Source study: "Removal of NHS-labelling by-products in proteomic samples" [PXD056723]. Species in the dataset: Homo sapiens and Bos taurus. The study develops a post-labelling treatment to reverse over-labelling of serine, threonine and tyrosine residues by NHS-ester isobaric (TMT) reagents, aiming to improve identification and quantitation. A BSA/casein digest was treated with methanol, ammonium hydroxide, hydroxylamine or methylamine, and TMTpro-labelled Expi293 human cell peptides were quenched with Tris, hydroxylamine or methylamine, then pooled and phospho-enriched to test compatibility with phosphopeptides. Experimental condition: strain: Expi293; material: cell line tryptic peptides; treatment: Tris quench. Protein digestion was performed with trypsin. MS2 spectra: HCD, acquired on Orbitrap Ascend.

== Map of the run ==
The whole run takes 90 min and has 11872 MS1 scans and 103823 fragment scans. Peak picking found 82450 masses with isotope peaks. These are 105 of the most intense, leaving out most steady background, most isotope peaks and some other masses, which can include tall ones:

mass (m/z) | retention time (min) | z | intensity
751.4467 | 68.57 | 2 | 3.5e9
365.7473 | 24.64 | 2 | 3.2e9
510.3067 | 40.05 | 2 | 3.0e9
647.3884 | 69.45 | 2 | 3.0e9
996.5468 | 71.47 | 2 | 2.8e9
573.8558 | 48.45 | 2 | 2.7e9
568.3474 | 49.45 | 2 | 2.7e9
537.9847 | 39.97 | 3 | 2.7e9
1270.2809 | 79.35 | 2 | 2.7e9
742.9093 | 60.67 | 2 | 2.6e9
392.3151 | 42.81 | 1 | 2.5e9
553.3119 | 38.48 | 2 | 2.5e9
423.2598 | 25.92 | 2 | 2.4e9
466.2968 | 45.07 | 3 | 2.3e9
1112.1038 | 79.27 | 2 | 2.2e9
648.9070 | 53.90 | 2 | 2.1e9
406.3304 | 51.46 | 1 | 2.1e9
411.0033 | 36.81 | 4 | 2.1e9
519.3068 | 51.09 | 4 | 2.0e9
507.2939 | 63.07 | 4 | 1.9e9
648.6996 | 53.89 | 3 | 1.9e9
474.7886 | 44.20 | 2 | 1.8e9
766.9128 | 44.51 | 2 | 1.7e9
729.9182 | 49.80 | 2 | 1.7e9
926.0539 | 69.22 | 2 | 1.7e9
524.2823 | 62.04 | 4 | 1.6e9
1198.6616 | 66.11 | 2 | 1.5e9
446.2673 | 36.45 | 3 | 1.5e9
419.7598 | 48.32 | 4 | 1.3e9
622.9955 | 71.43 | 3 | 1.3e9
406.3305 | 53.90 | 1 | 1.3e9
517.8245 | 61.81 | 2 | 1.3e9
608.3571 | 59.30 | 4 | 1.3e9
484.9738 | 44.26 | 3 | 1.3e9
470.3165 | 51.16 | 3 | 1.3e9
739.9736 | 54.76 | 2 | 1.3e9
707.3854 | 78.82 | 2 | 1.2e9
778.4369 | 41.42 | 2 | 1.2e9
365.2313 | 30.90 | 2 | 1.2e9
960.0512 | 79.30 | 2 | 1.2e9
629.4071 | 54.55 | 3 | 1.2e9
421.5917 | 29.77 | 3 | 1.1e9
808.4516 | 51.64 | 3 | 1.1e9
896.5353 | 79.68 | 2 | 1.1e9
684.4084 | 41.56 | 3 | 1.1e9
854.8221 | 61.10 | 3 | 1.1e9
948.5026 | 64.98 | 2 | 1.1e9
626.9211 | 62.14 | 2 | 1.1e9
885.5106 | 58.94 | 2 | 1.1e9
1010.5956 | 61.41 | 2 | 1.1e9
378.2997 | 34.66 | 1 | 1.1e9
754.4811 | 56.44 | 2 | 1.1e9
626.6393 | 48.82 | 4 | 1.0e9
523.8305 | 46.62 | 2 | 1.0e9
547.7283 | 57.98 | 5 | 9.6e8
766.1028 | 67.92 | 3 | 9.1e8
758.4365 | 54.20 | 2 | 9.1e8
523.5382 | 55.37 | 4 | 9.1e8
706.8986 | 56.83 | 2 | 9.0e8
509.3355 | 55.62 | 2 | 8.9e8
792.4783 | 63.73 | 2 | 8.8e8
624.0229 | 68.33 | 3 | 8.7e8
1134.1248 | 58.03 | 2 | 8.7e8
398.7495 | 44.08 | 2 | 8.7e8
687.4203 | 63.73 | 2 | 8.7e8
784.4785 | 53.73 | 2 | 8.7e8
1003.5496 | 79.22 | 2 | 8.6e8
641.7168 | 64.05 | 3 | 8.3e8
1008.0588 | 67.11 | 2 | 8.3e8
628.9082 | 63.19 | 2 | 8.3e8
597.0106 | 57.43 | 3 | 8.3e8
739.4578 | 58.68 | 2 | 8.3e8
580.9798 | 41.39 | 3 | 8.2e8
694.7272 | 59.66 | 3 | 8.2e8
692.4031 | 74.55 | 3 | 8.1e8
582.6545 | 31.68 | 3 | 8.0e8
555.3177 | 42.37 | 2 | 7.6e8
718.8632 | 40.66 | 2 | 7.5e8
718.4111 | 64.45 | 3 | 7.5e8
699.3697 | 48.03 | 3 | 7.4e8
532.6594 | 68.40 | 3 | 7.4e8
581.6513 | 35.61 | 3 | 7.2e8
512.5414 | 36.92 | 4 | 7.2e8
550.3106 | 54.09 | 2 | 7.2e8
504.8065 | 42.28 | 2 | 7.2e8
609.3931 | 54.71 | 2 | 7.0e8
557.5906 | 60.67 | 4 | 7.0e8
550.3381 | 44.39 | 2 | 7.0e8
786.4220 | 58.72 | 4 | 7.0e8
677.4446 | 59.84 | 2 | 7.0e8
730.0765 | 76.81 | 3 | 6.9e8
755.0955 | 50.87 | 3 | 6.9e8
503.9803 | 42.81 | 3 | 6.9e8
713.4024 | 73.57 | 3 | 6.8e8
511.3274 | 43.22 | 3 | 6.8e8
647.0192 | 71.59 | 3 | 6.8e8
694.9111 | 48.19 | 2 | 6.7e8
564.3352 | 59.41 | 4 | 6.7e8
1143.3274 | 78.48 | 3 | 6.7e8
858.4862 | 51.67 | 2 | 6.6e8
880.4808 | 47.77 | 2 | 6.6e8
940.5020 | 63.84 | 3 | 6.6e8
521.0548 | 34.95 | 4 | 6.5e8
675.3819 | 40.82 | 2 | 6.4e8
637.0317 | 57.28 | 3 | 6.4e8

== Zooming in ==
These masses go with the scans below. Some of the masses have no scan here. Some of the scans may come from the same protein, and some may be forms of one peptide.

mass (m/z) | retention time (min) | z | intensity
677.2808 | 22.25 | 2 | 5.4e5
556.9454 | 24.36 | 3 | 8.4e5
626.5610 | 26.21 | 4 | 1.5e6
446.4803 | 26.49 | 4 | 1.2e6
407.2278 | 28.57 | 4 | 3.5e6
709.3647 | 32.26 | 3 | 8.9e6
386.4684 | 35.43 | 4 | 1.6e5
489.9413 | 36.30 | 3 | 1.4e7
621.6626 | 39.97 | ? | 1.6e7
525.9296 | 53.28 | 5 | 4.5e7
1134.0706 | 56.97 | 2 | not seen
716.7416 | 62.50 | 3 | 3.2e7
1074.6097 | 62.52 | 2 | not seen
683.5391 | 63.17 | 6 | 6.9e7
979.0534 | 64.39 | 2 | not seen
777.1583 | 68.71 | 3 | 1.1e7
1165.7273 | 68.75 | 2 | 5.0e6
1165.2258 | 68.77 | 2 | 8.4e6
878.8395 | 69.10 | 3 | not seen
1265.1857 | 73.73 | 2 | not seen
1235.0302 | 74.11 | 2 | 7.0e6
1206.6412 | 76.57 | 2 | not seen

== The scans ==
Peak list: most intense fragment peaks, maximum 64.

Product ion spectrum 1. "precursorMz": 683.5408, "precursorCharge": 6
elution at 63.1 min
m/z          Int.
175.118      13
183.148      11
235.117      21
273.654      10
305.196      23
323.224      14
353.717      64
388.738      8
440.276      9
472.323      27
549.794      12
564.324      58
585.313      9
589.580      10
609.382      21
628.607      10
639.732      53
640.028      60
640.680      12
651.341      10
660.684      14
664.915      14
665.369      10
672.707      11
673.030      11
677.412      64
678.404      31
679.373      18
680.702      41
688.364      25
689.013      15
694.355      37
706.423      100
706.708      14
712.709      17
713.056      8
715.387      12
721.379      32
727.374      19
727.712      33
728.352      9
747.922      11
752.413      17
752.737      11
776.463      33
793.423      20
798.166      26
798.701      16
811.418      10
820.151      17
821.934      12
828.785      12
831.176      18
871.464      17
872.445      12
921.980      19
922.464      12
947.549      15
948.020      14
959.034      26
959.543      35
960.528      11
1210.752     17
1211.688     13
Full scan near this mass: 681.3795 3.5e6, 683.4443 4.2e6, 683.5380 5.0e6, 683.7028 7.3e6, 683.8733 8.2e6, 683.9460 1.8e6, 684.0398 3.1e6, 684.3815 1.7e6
Potential peptides: no confident match

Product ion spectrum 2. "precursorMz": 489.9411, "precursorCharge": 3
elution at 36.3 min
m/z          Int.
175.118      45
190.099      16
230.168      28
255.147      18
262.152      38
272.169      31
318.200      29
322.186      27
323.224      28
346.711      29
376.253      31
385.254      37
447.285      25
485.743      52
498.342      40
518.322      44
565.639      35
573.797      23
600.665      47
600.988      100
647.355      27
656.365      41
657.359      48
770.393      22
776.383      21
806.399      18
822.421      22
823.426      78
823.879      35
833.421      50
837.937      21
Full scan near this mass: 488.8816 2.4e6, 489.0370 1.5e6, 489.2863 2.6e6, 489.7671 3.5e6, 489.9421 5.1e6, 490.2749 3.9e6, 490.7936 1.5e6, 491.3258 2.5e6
Potential peptides: {"(+304.21)-AAAEEGHIIPR": "99%"}
Fragment matches: y1 175.118, y2 272.169, y3 385.254, y4 498.342, y5++ 318.200, y6++ 346.711, b1 376.253, b2 447.285, b3 518.322, b6 833.421, b7++ 485.743, b10++ 647.355, y2-NH3 255.147

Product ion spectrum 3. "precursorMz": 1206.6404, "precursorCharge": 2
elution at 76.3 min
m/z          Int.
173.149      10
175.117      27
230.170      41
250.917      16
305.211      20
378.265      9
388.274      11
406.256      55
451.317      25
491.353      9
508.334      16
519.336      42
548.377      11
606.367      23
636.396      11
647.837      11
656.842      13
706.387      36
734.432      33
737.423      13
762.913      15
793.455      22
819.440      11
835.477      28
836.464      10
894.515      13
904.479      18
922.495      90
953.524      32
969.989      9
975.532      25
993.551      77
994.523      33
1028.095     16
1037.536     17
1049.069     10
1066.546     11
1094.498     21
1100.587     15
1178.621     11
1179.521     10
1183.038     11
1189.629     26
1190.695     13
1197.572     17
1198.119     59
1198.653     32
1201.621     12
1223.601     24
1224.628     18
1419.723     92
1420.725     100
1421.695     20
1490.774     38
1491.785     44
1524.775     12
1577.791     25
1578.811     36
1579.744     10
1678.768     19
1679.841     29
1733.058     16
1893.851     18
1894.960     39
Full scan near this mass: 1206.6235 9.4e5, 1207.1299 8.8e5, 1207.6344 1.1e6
Potential peptides: {"(+304.21)-TISQTSAPVWDESASFLIR": "90%"}
Fragment matches: y1 175.117, y7 793.455, y8 922.495, y9 1037.536, y10 1223.601, y12 1419.723, y14 1577.791, b1 406.256, b2 519.336, b3 606.367, b4 734.432, b5 835.477, b7 993.551, b11 1490.774, y8-H2O 904.479, b7-H2O 975.532, a1 378.265, a2 491.353, precursor-NH3++ 1198.119, whole tag 305.211, y12 13C 1420.725, b11 13C 1491.785

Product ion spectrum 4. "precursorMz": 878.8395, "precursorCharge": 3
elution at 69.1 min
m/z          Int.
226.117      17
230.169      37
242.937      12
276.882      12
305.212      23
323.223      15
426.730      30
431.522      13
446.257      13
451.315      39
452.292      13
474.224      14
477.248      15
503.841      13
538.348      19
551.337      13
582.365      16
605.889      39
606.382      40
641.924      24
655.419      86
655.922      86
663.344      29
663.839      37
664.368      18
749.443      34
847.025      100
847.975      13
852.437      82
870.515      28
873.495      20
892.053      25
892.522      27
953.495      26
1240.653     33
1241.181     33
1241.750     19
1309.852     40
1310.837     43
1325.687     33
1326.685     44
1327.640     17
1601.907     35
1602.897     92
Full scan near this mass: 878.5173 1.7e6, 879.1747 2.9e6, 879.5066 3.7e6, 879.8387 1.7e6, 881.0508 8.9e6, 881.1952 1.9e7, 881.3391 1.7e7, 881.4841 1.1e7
Potential peptides: {"(+304.21)-K(+304.21)GVLFGVPGAFTPGC(+57.02)SK(+304.21)": "90%"}
Fragment matches: y1 451.315, y2 538.348, y5 852.437, y5++ 426.730, y6 953.495, y6++ 477.248, y10 1325.687, y10++ 663.344, b4++ 503.841, b6++ 605.889, b7 1309.852, b7++ 655.419, b12++ 892.053, internal-PGA 226.117, whole tag 305.212, b7++ 13C 655.922, y10 13C 1326.685

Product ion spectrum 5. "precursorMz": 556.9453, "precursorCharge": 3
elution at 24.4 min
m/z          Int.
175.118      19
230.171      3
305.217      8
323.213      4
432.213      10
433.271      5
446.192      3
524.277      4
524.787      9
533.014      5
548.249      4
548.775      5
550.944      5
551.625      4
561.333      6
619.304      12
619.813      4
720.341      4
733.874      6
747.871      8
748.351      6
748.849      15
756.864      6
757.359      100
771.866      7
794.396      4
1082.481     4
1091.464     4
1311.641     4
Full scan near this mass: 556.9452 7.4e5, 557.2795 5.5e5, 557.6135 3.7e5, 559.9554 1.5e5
Potential peptides: {"(+304.21)-QQFNSGRDQER": "90%"}
Fragment matches: y1 175.118, y3 432.213, b1 433.271, b2 561.333, b8++ 619.304, b10++ 747.871, y9-NH3 1091.464, precursor-H2O+++ 550.944

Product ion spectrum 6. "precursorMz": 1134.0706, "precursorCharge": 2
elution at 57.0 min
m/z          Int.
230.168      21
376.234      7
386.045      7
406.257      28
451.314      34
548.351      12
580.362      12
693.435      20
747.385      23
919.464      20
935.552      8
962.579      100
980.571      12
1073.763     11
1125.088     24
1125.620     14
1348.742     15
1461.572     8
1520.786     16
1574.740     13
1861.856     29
Potential peptides: {"(+304.21)-TPEDGDYSYEIIEK(+304.21)": "90%"}
Fragment matches: y1 451.314, y2 580.362, y3 693.435, y8 1348.742, y10 1520.786, b1 406.257, b4 747.385, b11 1574.740, precursor-H2O++ 1125.088

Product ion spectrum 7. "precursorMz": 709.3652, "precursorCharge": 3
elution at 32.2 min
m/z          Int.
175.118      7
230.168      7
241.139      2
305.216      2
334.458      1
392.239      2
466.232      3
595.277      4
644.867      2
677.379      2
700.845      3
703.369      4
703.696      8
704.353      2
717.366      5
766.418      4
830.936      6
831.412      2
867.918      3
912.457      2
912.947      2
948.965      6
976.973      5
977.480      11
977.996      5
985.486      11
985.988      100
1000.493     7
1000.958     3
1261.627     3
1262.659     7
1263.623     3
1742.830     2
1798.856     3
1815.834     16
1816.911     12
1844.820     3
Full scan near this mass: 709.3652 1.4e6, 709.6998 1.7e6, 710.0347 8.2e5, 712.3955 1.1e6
Potential peptides: {"(+304.21)-SATEYK(+304.21)NEEYQR": "99%"}
Fragment matches: y1 175.118, y3 466.232, y4 595.277, y8++ 717.366, y11++ 867.918, b1 392.239, b6++ 644.867, b8++ 766.418, b9++ 830.936, b10++ 912.457, precursor-H2O+++ 703.369, precursor-NH3+++ 703.696

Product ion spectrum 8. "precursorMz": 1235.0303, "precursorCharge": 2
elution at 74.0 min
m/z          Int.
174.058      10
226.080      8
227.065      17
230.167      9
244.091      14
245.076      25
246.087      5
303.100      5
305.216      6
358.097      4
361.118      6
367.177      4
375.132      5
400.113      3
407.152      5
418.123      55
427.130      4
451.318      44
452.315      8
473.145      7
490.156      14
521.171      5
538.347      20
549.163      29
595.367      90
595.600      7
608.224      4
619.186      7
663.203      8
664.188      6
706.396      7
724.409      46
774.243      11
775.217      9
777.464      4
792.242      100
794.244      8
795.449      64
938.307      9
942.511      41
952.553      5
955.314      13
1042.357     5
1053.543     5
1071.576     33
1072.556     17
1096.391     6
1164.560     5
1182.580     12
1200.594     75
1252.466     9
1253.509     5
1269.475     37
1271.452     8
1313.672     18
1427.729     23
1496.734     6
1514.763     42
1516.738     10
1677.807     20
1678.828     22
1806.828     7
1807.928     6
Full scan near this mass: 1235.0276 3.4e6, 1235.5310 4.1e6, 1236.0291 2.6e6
Potential peptides: {"(+42.01)-MEDMNEYSNIEEFAEGSK(+304.21)": "99%"}
Fragment matches: y1 451.318, y2 538.347, y3 595.367, y4 724.409, y5 795.449, y6 942.511, y7 1071.576, y8 1200.594, y9 1313.672, y10 1427.729, y11 1514.763, y12 1677.807, y13 1806.828, b1 174.058, b2 303.100, b3 418.123, b4 549.163, b5 663.203, b6 792.242, b7 955.314, b8 1042.357, b10 1269.475, y4-H2O 706.396, y7-H2O 1053.543, y8-H2O 1182.580, y11-H2O 1496.734, b3-H2O 400.113, b6-H2O 774.243, b6-NH3 775.217, b7-NH3 938.307, b10-NH3 1252.466, a4 521.171, internal-NE-H2O 226.080, internal-ED-H2O 227.065, internal-NE 244.091, internal-ED 245.076, internal-MN 246.087, internal-MNE 375.132, internal-NEY 407.152, internal-EDMN 490.156

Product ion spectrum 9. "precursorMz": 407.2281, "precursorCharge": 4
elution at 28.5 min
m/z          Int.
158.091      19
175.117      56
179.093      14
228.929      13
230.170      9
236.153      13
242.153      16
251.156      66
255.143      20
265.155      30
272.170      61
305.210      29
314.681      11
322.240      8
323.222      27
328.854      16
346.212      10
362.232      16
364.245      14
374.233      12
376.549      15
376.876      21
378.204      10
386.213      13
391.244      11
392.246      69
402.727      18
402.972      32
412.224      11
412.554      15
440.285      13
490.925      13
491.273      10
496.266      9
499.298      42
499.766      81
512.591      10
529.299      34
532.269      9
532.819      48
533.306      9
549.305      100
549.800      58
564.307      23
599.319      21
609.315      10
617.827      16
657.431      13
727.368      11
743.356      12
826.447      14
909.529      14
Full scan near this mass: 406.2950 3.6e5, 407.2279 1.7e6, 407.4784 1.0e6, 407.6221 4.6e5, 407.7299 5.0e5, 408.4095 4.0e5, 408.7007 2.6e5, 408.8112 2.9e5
Potential peptides: {"(+304.21)-SHVVREDLNPR": "99%"}
Fragment matches: y1 175.117, y2 272.170, y3 386.213, y4 499.298, y6 743.356, y8++ 499.766, y9++ 549.305, y10++ 617.827, y10+++ 412.224, b1 392.246, b2 529.299, b2++ 265.155, b7++ 564.307, b7+++ 376.549, y1-NH3 158.091, y2-NH3 255.143, y10-NH3++ 609.315, a1 364.245, precursor-H2O++++ 402.727, precursor-NH3++++ 402.972, whole tag 305.210

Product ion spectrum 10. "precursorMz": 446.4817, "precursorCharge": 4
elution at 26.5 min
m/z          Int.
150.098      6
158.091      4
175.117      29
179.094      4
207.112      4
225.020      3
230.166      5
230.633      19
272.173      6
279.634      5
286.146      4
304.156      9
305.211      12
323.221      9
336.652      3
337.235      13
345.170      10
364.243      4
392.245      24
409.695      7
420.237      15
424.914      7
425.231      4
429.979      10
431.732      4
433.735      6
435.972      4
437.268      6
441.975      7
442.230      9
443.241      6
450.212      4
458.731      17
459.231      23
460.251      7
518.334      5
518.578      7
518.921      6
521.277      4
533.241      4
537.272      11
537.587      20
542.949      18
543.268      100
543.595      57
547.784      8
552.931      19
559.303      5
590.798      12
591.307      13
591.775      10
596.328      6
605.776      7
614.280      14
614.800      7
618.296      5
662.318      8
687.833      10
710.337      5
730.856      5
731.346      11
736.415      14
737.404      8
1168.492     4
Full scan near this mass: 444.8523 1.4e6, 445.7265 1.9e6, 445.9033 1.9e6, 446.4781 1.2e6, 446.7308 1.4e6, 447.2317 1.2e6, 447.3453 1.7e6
Potential peptides: {"(+304.21)-SFGNRVENDRER": "99%"}
Fragment matches: y1 175.117, y2 304.156, y3 460.251, y3++ 230.633, y5++ 345.170, y6++ 409.695, y7++ 459.231, y8++ 537.272, b1 392.245, b3 596.328, b5++ 433.735, b7++ 547.784, b9++ 662.318, y1-NH3 158.091, y2-H2O 286.146, y3-NH3 443.241, y4-NH3++ 279.634, y5-NH3++ 336.652, y7-H2O++ 450.212, y10-NH3++ 614.280, y11-NH3++ 687.833, b5-NH3++ 425.231, a1 364.243, precursor-H2O++++ 441.975, precursor-NH3++++ 442.230, whole tag 305.211

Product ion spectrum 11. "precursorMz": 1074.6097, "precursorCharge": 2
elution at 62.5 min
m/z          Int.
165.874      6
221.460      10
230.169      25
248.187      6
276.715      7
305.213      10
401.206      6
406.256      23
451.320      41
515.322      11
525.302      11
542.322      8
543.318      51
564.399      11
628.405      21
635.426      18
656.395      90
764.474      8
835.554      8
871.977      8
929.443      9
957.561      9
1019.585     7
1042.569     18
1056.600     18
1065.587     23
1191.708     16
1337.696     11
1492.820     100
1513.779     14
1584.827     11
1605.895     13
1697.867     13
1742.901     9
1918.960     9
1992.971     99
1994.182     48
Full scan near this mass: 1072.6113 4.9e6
Potential peptides: {"(+304.21)-THLPGFVEQAEALK(+304.21)": "99%"}
Fragment matches: y1 451.320, y2 564.399, y3 635.426, y4 764.474, y8 1191.708, y11 1492.820, y12 1605.895, y13++ 871.977, b1 406.256, b2 543.318, b3 656.395, b6 957.561, b7 1056.600, b11 1513.779, b12 1584.827, b13 1697.867, b2-H2O 525.302, a2 515.322, a3 628.405, precursor-H2O++ 1065.587, whole tag 305.213

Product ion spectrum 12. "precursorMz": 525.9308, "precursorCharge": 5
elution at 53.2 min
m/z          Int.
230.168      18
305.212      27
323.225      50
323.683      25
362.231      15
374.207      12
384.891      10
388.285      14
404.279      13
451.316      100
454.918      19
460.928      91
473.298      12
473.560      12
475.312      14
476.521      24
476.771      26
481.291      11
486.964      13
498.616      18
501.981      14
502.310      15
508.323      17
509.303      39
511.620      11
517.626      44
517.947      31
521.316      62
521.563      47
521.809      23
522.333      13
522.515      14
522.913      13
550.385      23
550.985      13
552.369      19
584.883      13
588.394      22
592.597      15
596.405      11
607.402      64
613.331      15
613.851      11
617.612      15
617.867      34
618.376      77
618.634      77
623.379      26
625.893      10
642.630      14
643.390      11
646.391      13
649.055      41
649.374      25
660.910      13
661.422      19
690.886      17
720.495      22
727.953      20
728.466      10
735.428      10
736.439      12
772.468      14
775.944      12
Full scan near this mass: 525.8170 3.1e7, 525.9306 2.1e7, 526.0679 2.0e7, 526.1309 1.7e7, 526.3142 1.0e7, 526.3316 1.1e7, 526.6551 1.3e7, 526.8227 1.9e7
Potential peptides: {"(+304.21)-VLELK(+304.21)EHK(+304.21)LDGK(+304.21)": "90%"}
Fragment matches: y1 451.316, y3 623.379, y4 736.439, y5++ 584.883, b1 404.279, b3 646.391, b5++ 596.405, b6++ 660.910, precursor-H2O^5 522.333, precursor-NH3^5 522.515, whole tag 305.212

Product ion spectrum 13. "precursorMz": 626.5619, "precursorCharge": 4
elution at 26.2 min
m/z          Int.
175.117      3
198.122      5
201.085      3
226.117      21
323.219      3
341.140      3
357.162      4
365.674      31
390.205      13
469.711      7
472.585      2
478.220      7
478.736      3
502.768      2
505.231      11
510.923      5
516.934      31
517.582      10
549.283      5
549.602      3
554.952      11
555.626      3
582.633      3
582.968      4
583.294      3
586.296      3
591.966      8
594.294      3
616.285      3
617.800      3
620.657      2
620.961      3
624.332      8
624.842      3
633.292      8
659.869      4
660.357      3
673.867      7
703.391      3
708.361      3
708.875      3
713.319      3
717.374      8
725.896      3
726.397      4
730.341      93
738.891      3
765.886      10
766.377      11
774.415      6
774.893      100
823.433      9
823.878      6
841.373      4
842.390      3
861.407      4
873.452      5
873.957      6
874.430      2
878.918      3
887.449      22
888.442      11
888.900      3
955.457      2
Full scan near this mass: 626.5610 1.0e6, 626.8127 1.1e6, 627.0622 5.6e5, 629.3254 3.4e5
Potential peptides: {"(+304.21)-RREEEVSGVSDPQPQDAGSR": "99%"}
Fragment matches: y1 175.117, y4 390.205, y5 505.231, y6 633.292, y7 730.341, y7++ 365.674, y9 955.457, b5++ 502.768, b8++ 624.332, b9++ 673.867, b10++ 717.374, b11++ 774.893, b11+++ 516.934, b12+++ 549.283, b13++ 887.449, b13+++ 591.966, y7-NH3 713.319, y7-NH3++ 357.162, y8-NH3 841.373, y9-NH3++ 469.711, b10-NH3++ 708.875, b11-H2O++ 765.886, b11-NH3++ 766.377, internal-PQ-CO 198.122, internal-PQ 226.117, internal-DPQ 341.140

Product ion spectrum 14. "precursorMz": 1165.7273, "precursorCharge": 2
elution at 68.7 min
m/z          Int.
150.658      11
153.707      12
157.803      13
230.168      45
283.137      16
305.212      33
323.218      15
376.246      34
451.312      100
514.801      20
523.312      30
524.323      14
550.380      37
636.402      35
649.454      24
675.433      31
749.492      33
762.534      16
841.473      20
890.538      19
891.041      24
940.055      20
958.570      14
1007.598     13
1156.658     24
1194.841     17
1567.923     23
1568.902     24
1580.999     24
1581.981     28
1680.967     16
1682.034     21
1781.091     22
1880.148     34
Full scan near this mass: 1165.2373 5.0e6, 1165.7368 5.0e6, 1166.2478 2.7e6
Potential peptides: {"(+304.21)-AFLIEEQK(+304.21)IVVK(+304.21) with an M+1 precursor": "99%"}
Fragment matches: y1 451.312, y2 550.380, y3 649.454, y4 762.534, y5 1194.841, y8 1580.999, b1 376.246, b2 523.312, b3 636.402, b4 749.492, b8 1567.923, b10++ 890.538, whole tag 305.212, b10++ 13C 891.041

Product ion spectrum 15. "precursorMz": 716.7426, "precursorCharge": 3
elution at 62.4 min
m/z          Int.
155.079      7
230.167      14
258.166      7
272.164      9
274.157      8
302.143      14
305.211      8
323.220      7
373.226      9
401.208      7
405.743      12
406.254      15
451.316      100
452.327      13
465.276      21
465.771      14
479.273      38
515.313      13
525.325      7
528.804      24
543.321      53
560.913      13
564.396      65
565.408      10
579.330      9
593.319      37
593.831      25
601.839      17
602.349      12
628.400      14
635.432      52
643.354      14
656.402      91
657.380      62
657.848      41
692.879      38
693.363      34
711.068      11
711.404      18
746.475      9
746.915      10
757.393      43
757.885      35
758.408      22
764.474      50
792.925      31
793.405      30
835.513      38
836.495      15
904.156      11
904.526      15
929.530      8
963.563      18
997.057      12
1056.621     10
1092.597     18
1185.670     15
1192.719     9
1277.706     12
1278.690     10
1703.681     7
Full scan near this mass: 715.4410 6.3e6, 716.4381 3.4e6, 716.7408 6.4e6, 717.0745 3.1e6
Same neutral mass as scan 11, in a different charge state and at about the same time. Recurring here: scan 11's b1, b2, b3, b7, y1, y2, y3 and y4.
Potential peptides: {"(+304.21)-THLPGFVEQAEALK(+304.21)": "99%"}
Fragment matches: y1 451.316, y2 564.396, y3 635.432, y4 764.474, y5 835.513, y6 963.563, y7 1092.597, y11++ 746.915, b1 406.254, b2 543.321, b2++ 272.164, b3 656.402, b5++ 405.743, b6++ 479.273, b7 1056.621, b7++ 528.804, b8 1185.670, b8++ 593.319, b10++ 692.879, b11++ 757.393, b12++ 792.925, y4-H2O 746.475, a2 515.313, a3 628.400, precursor-NH3+++ 711.068, internal-PG 155.079, whole tag 305.211, precursor-NH3+++ 13C 711.404

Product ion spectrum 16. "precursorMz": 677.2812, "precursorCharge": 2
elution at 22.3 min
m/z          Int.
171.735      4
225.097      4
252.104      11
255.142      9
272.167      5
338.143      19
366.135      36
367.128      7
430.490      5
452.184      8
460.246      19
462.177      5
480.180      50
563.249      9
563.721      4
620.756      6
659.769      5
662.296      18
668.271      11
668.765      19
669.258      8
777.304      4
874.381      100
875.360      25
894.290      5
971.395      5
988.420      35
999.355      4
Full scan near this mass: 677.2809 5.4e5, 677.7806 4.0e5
Potential peptides: {"(+42.01)-ADHNPDSDSTPR": "99%"}
Fragment matches: y2 272.167, y4 460.246, y6 662.296, y8 874.381, y9 988.420, y10++ 563.249, y11++ 620.756, b3 366.135, b4 480.180, y2-NH3 255.142, y9-NH3 971.395, a3 338.143, a4 452.184, precursor-H2O++ 668.271, precursor-NH3++ 668.765, internal-HN 252.104

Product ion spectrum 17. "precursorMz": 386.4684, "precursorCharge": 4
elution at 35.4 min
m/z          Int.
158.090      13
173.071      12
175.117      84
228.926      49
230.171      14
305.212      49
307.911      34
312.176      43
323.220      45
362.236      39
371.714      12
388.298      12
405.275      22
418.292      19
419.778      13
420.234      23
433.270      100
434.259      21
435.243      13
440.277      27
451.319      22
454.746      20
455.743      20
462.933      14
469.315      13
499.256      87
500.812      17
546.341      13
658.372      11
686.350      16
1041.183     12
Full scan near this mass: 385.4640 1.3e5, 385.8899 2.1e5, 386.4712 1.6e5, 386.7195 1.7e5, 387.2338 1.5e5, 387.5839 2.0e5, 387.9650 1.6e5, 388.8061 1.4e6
Potential peptides: {"(+304.21)-GALSALREEHR": "99%"}
Fragment matches: y1 175.117, y2 312.176, y6++ 420.234, y7++ 455.743, y8++ 499.256, b1 362.236, b2 433.270, y1-NH3 158.090, a2 405.275, whole tag 305.212

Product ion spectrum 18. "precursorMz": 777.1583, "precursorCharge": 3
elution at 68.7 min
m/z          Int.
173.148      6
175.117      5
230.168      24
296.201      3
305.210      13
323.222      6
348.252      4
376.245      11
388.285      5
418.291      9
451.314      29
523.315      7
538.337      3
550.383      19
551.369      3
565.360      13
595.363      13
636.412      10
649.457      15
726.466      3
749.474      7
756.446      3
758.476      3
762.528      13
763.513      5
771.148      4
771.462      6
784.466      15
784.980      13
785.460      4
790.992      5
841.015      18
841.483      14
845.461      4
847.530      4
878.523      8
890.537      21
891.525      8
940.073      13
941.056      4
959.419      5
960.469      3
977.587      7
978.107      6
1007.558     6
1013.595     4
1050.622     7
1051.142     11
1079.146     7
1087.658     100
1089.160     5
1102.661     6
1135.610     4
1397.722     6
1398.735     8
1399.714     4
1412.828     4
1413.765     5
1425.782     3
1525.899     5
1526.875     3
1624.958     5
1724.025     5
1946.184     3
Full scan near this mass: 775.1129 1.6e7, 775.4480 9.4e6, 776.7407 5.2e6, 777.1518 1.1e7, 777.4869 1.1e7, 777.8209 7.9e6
Potential peptides: {"(+304.21)-AFLIEEQK(+304.21)IVVK(+304.21)": "99%"}
Fragment matches: y1 451.314, y2 550.383, y3 649.457, y4 762.528, y7++ 726.466, y8++ 790.992, y9++ 847.530, y9+++ 565.360, y11++ 977.587, b1 376.245, b2 523.315, b3 636.412, b4 749.474, b5 878.523, b6 1007.558, b7 1135.610, b8++ 784.466, b9++ 841.015, b10++ 890.537, b11++ 940.073, a1 348.252, precursor-H2O+++ 771.148, precursor-NH3+++ 771.462, whole tag 305.210

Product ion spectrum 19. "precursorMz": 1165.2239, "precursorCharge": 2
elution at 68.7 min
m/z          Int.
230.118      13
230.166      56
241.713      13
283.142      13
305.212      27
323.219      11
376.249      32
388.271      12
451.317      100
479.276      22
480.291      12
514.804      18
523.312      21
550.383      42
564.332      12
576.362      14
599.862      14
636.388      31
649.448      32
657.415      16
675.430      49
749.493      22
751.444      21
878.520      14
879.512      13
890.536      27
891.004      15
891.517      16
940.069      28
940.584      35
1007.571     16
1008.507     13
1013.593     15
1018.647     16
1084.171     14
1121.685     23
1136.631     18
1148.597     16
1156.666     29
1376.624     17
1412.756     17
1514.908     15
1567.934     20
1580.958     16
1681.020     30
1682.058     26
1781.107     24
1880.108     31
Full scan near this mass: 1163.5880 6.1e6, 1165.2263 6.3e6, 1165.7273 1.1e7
The same neutral mass as scan 18, in a different charge state and at about the same time. The peaks in common include scan 18's b2, b5, b6, b10++, b11++, y1, y2 and y3.
Potential peptides: {"(+304.21)-AFLIEEQK(+304.21)IVVK(+304.21)": "99%"}
Fragment matches: y1 451.317, y2 550.383, y3 649.448, y8 1580.958, b1 376.249, b2 523.312, b3 636.388, b4 749.493, b5 878.520, b6 1007.571, b8 1567.934, b9 1681.020, b10++ 890.536, b11++ 940.069, whole tag 305.212

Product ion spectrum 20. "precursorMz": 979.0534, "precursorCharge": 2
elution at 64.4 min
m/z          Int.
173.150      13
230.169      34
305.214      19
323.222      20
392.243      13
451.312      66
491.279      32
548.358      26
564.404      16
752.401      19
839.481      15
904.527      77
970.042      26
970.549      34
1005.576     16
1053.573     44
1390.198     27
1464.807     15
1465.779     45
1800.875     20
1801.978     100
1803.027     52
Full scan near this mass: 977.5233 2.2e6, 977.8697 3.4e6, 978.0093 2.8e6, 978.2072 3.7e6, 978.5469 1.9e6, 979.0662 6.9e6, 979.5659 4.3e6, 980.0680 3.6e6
Potential peptides: {"(+304.21)-SVNFSLTPNEIK(+304.21)": "85%"}
Fragment matches: y1 451.312, y2 564.404, y5 904.527, y6 1005.576, b1 392.243, b7 1053.573, precursor-H2O++ 970.042, precursor-NH3++ 970.549

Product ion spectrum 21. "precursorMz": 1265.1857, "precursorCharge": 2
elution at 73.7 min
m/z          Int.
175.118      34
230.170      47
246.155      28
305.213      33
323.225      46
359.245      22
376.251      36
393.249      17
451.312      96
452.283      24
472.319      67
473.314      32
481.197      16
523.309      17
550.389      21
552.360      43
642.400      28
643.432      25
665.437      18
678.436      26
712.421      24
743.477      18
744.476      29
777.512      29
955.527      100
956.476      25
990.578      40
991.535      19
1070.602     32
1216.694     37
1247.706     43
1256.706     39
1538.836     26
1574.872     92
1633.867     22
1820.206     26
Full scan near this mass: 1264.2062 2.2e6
Potential peptides: {"(+304.21)-FFLQDPQSQELDVQVK(+304.21)": "90%"}
Fragment matches: y1 451.312, y2 550.389, y3 678.436, y4 777.512, y11 1574.872, b1 452.283, b5 955.527, precursor-NH3++ 1256.706, whole tag 305.213

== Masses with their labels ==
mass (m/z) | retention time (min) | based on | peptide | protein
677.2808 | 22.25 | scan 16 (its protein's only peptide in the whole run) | (+42.01)-ADHNPDSDSTPR | CENPT (rests on one peptide)
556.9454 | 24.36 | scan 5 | (+304.21)-QQFNSGRDQER | SCAF4
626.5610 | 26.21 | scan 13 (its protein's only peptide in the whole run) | (+304.21)-RREEEVSGVSDPQPQDAGSR | CBX4 (rests on one peptide)
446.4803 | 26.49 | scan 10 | (+304.21)-SFGNRVENDRER | SCAF4
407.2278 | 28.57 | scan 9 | (+304.21)-SHVVREDLNPR | ESYT1
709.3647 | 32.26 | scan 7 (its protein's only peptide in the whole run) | (+304.21)-SATEYK(+304.21)NEEYQR | YTHDC1 (rests on one peptide)
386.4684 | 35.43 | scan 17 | (+304.21)-GALSALREEHR | HGS
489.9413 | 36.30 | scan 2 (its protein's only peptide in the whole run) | (+304.21)-AAAEEGHIIPR | TDP2 (rests on one peptide)
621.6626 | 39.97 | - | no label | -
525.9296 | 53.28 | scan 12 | (+304.21)-VLELK(+304.21)EHK(+304.21)LDGK(+304.21) | HNRNPDL
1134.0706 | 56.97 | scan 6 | (+304.21)-TPEDGDYSYEIIEK(+304.21) | MAP1B
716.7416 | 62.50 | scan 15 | (+304.21)-THLPGFVEQAEALK(+304.21) | PRDX5
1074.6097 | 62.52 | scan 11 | (+304.21)-THLPGFVEQAEALK(+304.21) | PRDX5
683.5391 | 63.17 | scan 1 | no label | -
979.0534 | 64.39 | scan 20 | (+304.21)-SVNFSLTPNEIK(+304.21) | MAP1B
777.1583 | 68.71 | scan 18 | (+304.21)-AFLIEEQK(+304.21)IVVK(+304.21) | RPL34
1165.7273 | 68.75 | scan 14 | (+304.21)-AFLIEEQK(+304.21)IVVK(+304.21) with an M+1 precursor | RPL34
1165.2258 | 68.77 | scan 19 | (+304.21)-AFLIEEQK(+304.21)IVVK(+304.21) | RPL34
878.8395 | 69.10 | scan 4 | (+304.21)-K(+304.21)GVLFGVPGAFTPGC(+57.02)SK(+304.21) | PRDX5
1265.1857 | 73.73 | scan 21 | (+304.21)-FFLQDPQSQELDVQVK(+304.21) | ESYT1
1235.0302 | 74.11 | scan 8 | (+42.01)-MEDMNEYSNIEEFAEGSK(+304.21) | HNRNPDL
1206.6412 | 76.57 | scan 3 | (+304.21)-TISQTSAPVWDESASFLIR | ESYT1

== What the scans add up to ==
- Scans 3, 9 and 21: 3 peptides of Extended synaptotagmin-1 (ESYT1, Q9BSJ8). These scans cover residues 531-546, 689-699 and 836-854 of its 1104 residues.
- Scans 4, 11 and 15: 2 peptides of Peroxiredoxin-5, mitochondrial (PRDX5, P30044). These scans cover residues 86-116 of its 214 residues.
- Scans 5 and 10: 2 peptides of SR-related and CTD-associated factor 4 (SCAF4, O95104). These scans cover residues 989-999 and 1004-1015 of its 1147 residues.
- Scans 6 and 20: 2 peptides of Microtubule-associated protein 1B (MAP1B, P46821). These scans cover residues 1276-1287 and 1932-1945 of its 2468 residues.
- Scans 8 and 12: 2 peptides of Heterogeneous nuclear ribonucleoprotein D-like (HNRNPDL, O14979). These scans cover residues 120-137 and 205-216 of its 420 residues.